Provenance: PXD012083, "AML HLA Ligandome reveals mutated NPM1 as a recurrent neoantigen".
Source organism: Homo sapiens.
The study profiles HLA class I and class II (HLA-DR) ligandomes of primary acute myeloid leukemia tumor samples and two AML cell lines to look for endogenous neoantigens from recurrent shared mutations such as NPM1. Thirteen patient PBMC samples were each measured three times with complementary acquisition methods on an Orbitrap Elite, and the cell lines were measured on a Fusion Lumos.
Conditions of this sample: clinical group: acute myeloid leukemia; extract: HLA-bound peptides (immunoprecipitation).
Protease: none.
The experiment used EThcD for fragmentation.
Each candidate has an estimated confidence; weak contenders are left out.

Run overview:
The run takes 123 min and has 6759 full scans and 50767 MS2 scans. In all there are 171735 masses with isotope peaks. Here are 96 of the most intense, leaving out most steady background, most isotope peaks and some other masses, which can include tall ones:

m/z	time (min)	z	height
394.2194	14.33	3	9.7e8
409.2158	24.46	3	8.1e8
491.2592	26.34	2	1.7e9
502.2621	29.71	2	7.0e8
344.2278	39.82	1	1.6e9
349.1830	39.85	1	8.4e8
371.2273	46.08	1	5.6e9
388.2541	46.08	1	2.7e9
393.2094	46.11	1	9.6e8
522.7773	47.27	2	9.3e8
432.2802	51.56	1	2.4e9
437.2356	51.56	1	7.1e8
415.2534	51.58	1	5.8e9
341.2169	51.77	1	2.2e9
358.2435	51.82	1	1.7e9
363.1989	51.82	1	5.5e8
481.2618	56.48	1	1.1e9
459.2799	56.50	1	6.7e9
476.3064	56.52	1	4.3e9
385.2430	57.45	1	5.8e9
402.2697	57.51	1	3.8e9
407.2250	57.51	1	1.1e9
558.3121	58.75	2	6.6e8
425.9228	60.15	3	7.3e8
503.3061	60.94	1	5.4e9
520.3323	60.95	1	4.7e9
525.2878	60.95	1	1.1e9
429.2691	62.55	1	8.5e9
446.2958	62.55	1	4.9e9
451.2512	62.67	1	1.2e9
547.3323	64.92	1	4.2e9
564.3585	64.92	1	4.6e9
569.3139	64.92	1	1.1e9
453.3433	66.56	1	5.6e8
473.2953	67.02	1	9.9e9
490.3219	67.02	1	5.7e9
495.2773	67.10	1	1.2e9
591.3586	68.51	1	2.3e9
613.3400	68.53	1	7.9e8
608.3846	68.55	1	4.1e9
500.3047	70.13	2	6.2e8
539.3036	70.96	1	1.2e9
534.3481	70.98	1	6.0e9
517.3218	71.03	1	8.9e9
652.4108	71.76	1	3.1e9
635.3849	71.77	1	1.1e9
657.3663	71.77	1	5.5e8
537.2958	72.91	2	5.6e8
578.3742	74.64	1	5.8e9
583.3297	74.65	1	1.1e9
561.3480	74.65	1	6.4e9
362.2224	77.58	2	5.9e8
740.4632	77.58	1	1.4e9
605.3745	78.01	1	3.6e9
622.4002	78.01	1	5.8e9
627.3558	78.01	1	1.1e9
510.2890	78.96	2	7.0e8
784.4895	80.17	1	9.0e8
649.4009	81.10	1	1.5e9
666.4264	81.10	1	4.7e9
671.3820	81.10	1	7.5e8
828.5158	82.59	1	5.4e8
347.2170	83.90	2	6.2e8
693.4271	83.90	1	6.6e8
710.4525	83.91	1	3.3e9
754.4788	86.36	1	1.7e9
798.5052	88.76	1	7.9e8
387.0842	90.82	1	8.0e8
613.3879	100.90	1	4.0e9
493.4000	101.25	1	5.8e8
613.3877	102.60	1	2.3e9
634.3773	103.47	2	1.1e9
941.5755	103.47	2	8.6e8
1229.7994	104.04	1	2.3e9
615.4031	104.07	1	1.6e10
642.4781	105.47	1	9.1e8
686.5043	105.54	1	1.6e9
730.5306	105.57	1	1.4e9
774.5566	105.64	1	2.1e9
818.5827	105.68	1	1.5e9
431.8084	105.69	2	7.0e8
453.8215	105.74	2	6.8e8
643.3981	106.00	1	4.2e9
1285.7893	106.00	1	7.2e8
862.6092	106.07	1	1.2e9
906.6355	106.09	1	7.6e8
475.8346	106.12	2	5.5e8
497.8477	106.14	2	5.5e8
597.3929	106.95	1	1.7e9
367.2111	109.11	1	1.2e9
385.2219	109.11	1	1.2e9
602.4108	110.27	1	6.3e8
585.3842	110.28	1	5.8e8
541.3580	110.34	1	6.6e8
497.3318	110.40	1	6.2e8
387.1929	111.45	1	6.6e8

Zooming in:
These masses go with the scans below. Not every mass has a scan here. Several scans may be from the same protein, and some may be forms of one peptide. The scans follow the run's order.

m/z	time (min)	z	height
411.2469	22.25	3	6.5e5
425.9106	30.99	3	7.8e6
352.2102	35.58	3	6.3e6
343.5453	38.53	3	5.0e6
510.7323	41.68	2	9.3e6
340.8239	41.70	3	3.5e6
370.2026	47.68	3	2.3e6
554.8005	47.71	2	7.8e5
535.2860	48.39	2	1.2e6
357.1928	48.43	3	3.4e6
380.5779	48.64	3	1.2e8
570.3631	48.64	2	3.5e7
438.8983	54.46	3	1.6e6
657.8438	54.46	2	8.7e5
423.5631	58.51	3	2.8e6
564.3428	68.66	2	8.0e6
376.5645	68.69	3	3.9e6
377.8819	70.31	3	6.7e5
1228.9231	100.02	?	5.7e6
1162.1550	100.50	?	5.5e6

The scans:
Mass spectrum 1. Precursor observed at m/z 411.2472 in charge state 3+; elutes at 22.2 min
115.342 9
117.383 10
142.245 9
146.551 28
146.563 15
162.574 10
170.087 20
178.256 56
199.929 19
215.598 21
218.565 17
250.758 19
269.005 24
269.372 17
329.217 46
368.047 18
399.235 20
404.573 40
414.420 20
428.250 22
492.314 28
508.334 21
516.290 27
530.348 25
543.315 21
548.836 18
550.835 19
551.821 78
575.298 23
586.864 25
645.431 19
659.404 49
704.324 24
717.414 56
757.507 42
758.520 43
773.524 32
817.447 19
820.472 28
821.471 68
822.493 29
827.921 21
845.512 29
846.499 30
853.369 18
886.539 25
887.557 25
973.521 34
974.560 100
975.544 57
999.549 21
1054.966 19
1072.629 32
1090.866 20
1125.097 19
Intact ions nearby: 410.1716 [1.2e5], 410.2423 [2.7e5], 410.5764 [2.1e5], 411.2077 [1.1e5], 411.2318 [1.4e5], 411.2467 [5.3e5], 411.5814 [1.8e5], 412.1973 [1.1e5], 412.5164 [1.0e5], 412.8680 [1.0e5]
Putative peptide: DTIEKLKEKK
Estimated confidence: 99%
Other candidates: n/a
From: Ras-related C3 botulinum toxin substrate 2 (RAC2, P15153) (or a close relative)
Labelled peaks: 645.431 [y5]; 773.524 [y6]; 508.334 [y8^2]; 757.507 [z6]; 886.539 [z7]; 543.315 [b9^2]; 717.414 [c6]; 845.512 [c7]; 974.560 [c8]; 551.821 [c9^2]; 887.557 [z7+1]

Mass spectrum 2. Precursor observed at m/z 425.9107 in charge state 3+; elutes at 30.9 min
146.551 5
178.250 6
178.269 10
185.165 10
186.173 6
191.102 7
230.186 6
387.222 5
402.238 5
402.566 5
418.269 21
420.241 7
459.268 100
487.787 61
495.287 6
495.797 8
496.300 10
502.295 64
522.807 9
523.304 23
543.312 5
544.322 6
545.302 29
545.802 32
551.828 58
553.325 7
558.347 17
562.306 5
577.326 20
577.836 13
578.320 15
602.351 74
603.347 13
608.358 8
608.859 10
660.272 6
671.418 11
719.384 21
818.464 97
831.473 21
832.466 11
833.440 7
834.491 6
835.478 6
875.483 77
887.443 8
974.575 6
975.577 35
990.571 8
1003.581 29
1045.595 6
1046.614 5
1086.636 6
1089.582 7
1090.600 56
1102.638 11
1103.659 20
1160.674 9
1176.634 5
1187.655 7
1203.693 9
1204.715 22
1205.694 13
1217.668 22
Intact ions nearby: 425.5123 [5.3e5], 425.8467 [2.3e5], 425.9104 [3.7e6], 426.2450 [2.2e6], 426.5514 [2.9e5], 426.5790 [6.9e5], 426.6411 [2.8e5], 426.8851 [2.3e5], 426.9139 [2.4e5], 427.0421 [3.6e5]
Putative peptide: GIDRYPRKVTA
Estimated confidence: 99%
Other candidates: n/a
From: Large ribosomal subunit protein eL27 (RPL27, P61353)
Labelled peaks: 191.102 [y2]; 418.269 [y4]; 671.418 [y6]; 834.491 [y7]; 990.571 [y8]; 495.797 [y8^2]; 558.347 [z5]; 818.464 [z7]; 974.575 [z8]; 487.787 [z8^2]; 1089.582 [z9]; 545.302 [z9^2]; 543.312 [b9^2]; 459.268 [c4]; 719.384 [c6]; 875.483 [c7]; 1003.581 [c8]; 502.295 [c8^2]; 1102.638 [c9]; 551.828 [c9^2]; 1203.693 [c10]; 602.351 [c10^2]; 975.577 [z8+1]; 1090.600 [z9+1]; 420.241 [p-17^3]; 545.802 [z9^2+i]

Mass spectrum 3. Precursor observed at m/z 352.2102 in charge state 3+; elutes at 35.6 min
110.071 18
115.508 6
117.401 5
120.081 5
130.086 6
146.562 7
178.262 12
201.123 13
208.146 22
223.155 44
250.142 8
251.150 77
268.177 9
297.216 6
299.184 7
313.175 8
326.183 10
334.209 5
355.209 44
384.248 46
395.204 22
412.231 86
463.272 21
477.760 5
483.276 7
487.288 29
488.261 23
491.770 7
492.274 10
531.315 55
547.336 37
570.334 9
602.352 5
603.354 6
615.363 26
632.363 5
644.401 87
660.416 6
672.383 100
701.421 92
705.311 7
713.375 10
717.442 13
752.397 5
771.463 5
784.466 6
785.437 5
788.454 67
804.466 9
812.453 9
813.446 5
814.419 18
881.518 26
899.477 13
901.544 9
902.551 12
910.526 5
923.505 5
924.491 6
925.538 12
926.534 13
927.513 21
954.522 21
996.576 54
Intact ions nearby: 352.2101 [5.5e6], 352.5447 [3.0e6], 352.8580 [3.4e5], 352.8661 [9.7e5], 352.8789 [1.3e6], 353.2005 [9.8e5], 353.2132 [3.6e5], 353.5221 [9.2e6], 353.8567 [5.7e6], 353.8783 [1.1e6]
Putative peptide: HISGIFRPK
Estimated confidence: 99%
Other candidates: n/a
From: Tyrosine-protein kinase Fes/Fps (FES, P07332)
Labelled peaks: 547.336 [y4]; 660.416 [y5]; 717.442 [y6]; 804.466 [y7]; 384.248 [z3]; 531.315 [z4]; 644.401 [z5]; 701.421 [z6]; 788.454 [z7]; 901.544 [z8]; 251.150 [b2]; 395.204 [b4]; 268.177 [c2]; 355.209 [c3]; 412.231 [c4]; 672.383 [c6]; 925.538 [c8]; 463.272 [c8^2]; 130.086 [y1-17]; 902.551 [z8+1]; 223.155 [a2]; 201.123 [int IS]; 110.071 [immonium H]; 120.081 [immonium F]; 926.534 [c8+i]

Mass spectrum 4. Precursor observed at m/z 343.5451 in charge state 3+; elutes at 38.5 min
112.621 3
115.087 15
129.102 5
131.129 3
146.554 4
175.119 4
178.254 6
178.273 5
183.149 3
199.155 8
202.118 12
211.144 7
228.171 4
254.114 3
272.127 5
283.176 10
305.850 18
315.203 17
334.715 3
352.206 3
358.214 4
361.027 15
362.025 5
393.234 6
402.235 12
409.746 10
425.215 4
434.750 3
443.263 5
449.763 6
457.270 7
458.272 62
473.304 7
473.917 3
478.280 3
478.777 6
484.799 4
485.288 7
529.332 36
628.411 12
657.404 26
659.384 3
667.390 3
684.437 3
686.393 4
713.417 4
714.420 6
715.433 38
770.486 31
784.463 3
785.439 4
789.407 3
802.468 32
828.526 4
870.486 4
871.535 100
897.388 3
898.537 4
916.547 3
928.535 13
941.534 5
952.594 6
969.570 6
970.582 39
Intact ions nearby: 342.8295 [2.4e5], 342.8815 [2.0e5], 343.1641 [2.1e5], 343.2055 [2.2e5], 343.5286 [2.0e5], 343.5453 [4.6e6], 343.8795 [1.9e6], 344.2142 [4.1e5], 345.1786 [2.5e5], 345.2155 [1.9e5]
Putative peptide: IPSSVRITR
Estimated confidence: 99%
Other candidates: n/a
From: Disks large-associated protein 5 (DLGAP5, Q15398)
Labelled peaks: 175.119 [y1]; 409.746 [y7^2]; 458.272 [y8^2]; 305.850 [y8^3]; 529.332 [z4]; 715.433 [z6]; 802.468 [z7]; 211.144 [b2]; 228.171 [c2]; 315.203 [c3]; 402.235 [c4]; 657.404 [c6]; 770.486 [c7]; 871.535 [c8]; 714.420 [y6-17]; 449.763 [y8-17^2]; 183.149 [a2]; 254.114 [int PSS-18]; 272.127 [int PSS]

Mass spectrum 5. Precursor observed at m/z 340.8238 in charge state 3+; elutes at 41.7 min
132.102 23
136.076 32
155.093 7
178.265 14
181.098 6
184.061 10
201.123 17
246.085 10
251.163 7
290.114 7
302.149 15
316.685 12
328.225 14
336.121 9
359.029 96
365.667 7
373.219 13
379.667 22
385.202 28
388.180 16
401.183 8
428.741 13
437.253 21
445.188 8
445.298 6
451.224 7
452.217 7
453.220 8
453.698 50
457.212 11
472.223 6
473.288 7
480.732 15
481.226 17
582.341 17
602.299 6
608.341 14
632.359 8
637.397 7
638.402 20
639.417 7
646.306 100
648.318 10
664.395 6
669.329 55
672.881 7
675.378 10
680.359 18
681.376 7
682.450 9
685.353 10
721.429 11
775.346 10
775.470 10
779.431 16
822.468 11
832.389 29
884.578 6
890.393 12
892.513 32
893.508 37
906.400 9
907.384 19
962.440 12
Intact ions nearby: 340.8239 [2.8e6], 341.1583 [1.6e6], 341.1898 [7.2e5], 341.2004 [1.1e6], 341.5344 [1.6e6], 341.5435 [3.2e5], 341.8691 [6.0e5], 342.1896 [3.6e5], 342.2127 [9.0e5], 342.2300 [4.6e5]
Putative peptide: DGYRHEML
Estimated confidence: 99%
Other candidates: n/a
From: 6-phosphogluconate dehydrogenase, decarboxylating (PGD, P52209)
Labelled peaks: 132.102 [y1]; 685.353 [y5]; 453.220 [y7^2]; 669.329 [z5]; 832.389 [z6]; 336.121 [b3]; 379.667 [b6^2]; 445.188 [b7^2]; 646.306 [c5]; 775.346 [c6]; 388.180 [c6^2]; 906.400 [c7]; 453.698 [c7^2]; 136.076 [immonium Y]

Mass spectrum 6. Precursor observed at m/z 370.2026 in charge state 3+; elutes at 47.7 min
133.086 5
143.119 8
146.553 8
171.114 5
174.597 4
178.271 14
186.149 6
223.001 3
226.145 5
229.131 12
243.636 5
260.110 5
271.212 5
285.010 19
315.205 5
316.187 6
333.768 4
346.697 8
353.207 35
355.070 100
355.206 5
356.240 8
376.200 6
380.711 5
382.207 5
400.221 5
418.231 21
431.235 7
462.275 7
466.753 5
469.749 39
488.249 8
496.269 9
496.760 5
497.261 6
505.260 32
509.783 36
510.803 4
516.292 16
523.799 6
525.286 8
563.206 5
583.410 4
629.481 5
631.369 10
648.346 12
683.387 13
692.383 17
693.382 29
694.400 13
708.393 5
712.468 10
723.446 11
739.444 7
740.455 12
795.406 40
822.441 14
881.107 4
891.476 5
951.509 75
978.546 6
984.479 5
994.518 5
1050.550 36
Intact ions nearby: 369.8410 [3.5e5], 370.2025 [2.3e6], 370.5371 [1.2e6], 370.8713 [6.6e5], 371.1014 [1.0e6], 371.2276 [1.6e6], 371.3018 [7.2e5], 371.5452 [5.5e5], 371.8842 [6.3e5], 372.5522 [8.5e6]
Putative peptide: VATEMVFRR
Estimated confidence: 99%
Other candidates: n/a
From: Tyrosine-protein kinase Fes/Fps (FES, P07332)
Labelled peaks: 708.393 [y5]; 469.749 [y7^2]; 505.260 [y8^2]; 315.205 [z2]; 462.275 [z3]; 692.383 [z5]; 346.697 [z5^2]; 497.261 [z8^2]; 171.114 [b2]; 418.231 [c4]; 648.346 [c6]; 795.406 [c7]; 951.509 [c8]; 496.269 [y8-18^2]; 496.760 [y8-17^2]; 994.518 [z8+1]; 143.119 [a2]

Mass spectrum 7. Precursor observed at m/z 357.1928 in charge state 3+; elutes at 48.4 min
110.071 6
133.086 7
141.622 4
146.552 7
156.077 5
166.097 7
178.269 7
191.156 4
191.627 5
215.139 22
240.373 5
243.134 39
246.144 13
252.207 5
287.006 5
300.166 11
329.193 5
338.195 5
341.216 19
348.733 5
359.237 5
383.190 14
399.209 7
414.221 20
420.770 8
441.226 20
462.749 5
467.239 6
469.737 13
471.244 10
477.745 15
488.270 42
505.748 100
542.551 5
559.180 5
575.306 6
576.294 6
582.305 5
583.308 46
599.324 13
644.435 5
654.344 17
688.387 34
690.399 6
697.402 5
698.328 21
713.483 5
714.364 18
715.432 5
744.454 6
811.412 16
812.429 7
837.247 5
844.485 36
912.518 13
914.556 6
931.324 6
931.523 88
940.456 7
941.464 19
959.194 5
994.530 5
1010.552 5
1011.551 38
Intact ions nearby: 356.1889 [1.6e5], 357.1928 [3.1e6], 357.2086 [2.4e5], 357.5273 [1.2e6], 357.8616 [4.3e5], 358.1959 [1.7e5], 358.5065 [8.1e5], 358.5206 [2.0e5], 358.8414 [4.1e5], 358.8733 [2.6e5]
Putative peptide: LELDSIRSH
Estimated confidence: 99%
Other candidates: n/a
From: ADP-ribosylation factor-like protein 2 (ARL2, P36404)
Labelled peaks: 156.077 [y1]; 399.209 [y3]; 599.324 [y5]; 300.166 [y5^2]; 414.221 [y7^2]; 383.190 [z3]; 583.308 [z5]; 698.328 [z6]; 811.412 [z7]; 940.456 [z8]; 243.134 [b2]; 471.244 [b4]; 488.270 [c4]; 575.306 [c5]; 688.387 [c6]; 844.485 [c7]; 931.523 [c8]; 582.305 [y5-17]; 469.737 [y8-18^2]; 812.429 [z7+1]; 941.464 [z8+1]; 215.139 [a2]; 110.071 [immonium H]

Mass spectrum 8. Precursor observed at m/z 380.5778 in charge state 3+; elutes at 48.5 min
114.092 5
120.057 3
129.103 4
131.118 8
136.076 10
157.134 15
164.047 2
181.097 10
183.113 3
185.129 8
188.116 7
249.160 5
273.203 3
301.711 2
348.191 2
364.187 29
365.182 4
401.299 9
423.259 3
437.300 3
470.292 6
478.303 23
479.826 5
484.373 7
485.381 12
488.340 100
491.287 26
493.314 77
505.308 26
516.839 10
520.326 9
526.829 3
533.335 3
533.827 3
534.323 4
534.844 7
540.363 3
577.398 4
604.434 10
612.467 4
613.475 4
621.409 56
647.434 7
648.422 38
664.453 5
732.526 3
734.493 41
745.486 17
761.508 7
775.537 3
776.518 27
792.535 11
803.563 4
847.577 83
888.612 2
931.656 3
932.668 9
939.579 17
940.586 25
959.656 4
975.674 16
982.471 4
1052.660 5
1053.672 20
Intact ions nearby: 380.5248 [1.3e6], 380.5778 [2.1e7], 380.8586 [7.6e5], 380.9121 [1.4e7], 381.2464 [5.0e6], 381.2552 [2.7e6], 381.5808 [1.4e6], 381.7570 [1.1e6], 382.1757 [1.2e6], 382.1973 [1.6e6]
Putative peptide: ALYKKILKY
Estimated confidence: 99%
Other candidates: n/a
From: Ras-related protein Rab-20 (RAB20, Q9NX57)
Labelled peaks: 423.259 [y3]; 792.535 [y6]; 478.303 [y7^2]; 534.844 [y8^2]; 520.326 [z4]; 648.422 [z5]; 776.518 [z6]; 939.579 [z7]; 470.292 [z7^2]; 1052.660 [z8]; 185.129 [b2]; 348.191 [b3]; 479.826 [b8^2]; 493.314 [c4]; 621.409 [c5]; 734.493 [c6]; 847.577 [c7]; 975.674 [c8]; 488.340 [c8^2]; 940.586 [z7+1]; 1053.672 [z8+1]; 157.134 [a2]; 136.076 [immonium Y]

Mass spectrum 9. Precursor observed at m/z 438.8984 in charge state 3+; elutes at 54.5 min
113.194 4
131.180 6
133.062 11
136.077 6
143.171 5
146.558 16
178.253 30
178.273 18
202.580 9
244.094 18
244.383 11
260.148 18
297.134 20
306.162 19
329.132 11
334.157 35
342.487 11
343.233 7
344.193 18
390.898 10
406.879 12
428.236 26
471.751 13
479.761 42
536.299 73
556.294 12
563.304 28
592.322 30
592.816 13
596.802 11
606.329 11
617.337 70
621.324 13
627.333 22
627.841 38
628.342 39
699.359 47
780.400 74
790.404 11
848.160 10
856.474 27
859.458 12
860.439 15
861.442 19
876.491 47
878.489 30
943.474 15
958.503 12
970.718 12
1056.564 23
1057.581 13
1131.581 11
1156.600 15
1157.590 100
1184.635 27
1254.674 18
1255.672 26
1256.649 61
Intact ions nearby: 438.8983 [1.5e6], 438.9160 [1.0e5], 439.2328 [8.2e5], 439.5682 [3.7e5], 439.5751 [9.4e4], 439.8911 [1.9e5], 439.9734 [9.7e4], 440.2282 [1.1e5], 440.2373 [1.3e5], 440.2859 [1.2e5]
Putative peptide: DQISRYYITR
Estimated confidence: 99%
Other candidates: n/a
From: Proteasome activator complex subunit 3 (PSME3, P61289)
Labelled peaks: 958.503 [y7]; 479.761 [y7^2]; 260.148 [z2]; 536.299 [z4]; 699.359 [z5]; 428.236 [z6^2]; 471.751 [z7^2]; 592.322 [z9^2]; 244.094 [b2]; 133.062 [c1]; 617.337 [c5]; 780.400 [c6]; 943.474 [c7]; 1056.564 [c8]; 1157.590 [c9]; 856.474 [z6+1]; 136.077 [immonium Y]

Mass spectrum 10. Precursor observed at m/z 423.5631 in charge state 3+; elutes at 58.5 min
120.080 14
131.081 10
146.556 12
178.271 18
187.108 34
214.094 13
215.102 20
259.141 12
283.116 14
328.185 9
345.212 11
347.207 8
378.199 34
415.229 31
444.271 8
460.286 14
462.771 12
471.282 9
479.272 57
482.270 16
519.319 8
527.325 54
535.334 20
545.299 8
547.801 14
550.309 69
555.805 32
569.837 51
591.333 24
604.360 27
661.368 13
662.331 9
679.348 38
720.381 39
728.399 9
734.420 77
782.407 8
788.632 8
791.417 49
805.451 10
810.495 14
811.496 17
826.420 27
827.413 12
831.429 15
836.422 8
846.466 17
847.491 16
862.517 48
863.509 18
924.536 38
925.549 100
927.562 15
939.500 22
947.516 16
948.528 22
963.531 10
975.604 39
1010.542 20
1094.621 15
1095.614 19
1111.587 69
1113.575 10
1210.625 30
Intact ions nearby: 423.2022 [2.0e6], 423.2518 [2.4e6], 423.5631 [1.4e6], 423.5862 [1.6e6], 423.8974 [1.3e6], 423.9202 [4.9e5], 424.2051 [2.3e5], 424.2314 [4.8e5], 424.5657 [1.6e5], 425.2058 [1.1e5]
Putative peptide: SAFRAEFIATR
Estimated confidence: 99%
Other candidates: n/a
From: VPS35 endosomal protein-sorting factor-like (VPS35L, Q7Z3J2)
Labelled peaks: 347.207 [y3]; 460.286 [y4]; 963.531 [y8]; 482.270 [y8^2]; 555.805 [y9^2]; 444.271 [z4]; 591.333 [z5]; 720.381 [z6]; 791.417 [z7]; 947.516 [z8]; 547.801 [z9^2]; 662.331 [b6]; 479.272 [c4]; 550.309 [c5]; 679.348 [c6]; 826.420 [c7]; 939.500 [c8]; 1010.542 [c9]; 1111.587 [c10]; 259.141 [y2-17]; 948.528 [z8+1]; 131.081 [a2]; 120.080 [immonium F]

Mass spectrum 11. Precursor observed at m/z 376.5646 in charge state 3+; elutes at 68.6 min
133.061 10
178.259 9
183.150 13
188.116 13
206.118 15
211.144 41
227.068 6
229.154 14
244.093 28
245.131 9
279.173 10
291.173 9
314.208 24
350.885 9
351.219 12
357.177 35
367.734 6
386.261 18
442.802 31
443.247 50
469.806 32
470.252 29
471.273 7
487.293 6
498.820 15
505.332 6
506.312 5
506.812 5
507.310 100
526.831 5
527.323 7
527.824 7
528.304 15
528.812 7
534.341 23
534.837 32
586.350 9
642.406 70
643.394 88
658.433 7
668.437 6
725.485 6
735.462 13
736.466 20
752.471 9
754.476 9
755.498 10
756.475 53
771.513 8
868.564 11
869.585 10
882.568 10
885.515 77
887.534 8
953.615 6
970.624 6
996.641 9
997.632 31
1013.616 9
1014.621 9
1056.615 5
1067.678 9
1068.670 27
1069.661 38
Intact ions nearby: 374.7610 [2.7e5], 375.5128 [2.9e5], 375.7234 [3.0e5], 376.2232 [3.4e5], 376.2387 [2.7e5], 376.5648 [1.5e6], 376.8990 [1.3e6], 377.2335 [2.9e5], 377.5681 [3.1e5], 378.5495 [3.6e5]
Putative peptide: DQIIRLEKL
Estimated confidence: 99%
Other candidates: n/a
From: Kinesin-like protein KIF15 (KIF15, Q9NS87)
Labelled peaks: 658.433 [y5]; 771.513 [y6]; 386.261 [y6^2]; 442.802 [y7^2]; 642.406 [z5]; 755.498 [z6]; 868.564 [z7]; 996.641 [z8]; 498.820 [z8^2]; 244.093 [b2]; 357.177 [b3]; 470.252 [b4]; 133.061 [c1]; 487.293 [c4]; 643.394 [c5]; 756.475 [c6]; 885.515 [c7]; 1013.616 [c8]; 507.310 [c8^2]; 754.476 [y6-17]; 869.585 [z7+1]; 227.068 [b2-17]; 1014.621 [c8+i]

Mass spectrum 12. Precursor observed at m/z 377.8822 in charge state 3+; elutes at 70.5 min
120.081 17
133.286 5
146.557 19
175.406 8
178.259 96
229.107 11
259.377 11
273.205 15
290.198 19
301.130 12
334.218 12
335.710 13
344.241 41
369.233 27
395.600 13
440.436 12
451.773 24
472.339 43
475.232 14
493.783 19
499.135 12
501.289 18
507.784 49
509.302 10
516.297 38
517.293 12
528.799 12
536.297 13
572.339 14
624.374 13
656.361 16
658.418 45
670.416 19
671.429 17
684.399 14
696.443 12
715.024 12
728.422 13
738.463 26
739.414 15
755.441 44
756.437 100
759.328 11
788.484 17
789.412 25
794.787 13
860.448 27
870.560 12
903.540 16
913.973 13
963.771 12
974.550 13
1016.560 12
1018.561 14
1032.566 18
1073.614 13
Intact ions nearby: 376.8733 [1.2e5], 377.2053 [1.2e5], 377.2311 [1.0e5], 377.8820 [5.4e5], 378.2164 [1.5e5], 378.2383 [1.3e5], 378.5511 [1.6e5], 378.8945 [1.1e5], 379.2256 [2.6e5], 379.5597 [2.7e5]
Putative peptide: VRAKWFPEV
Estimated confidence: 99%
Other candidates: n/a
From: Ras-related C3 botulinum toxin substrate 2 (RAC2, P15153)
Labelled peaks: 1032.566 [y8]; 475.232 [z4]; 789.412 [z6]; 860.448 [z7]; 1016.560 [z8]; 507.784 [b8^2]; 273.205 [c2]; 344.241 [c3]; 472.339 [c4]; 658.418 [c5]; 451.773 [c7^2]; 516.297 [c8^2]; 120.081 [b2-17^2]; 624.374 [b5-17]

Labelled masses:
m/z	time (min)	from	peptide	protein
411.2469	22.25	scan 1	DTIEKLKEKK	RAC2 (or a close relative)
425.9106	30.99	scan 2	GIDRYPRKVTA	RPL27
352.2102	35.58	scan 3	HISGIFRPK	FES
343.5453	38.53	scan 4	IPSSVRITR	DLGAP5
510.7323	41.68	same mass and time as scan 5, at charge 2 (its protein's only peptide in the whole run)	DGYRHEML	PGD (rests on one peptide)
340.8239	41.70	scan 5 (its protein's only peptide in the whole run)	DGYRHEML	PGD (rests on one peptide)
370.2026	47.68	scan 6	VATEMVFRR	FES
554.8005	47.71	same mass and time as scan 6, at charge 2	VATEMVFRR	FES
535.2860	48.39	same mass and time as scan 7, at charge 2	LELDSIRSH	ARL2
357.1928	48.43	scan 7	LELDSIRSH	ARL2
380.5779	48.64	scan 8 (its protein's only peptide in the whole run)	ALYKKILKY	RAB20 (rests on one peptide)
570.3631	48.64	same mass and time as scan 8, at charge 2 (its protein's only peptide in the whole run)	ALYKKILKY	RAB20 (rests on one peptide)
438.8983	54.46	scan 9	DQISRYYITR	PSME3
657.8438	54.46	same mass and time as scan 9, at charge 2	DQISRYYITR	PSME3
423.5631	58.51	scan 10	SAFRAEFIATR	VPS35L
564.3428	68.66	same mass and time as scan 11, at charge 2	DQIIRLEKL	KIF15
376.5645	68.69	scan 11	DQIIRLEKL	KIF15
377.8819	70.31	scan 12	VRAKWFPEV	RAC2
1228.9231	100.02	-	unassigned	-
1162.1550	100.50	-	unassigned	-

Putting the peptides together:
- Scans 1 and 12: 2 peptides of Ras-related C3 botulinum toxin substrate 2 (RAC2, P15153). These scans cover residues 93-101 and 124-133 of its 192 residues. 1 of the peptides could also come from a close relative.
- Scans 3 and 6: 2 peptides of Tyrosine-protein kinase Fes/Fps (FES, P07332). These scans cover residues 319-327 and 430-438 of its 822 residues.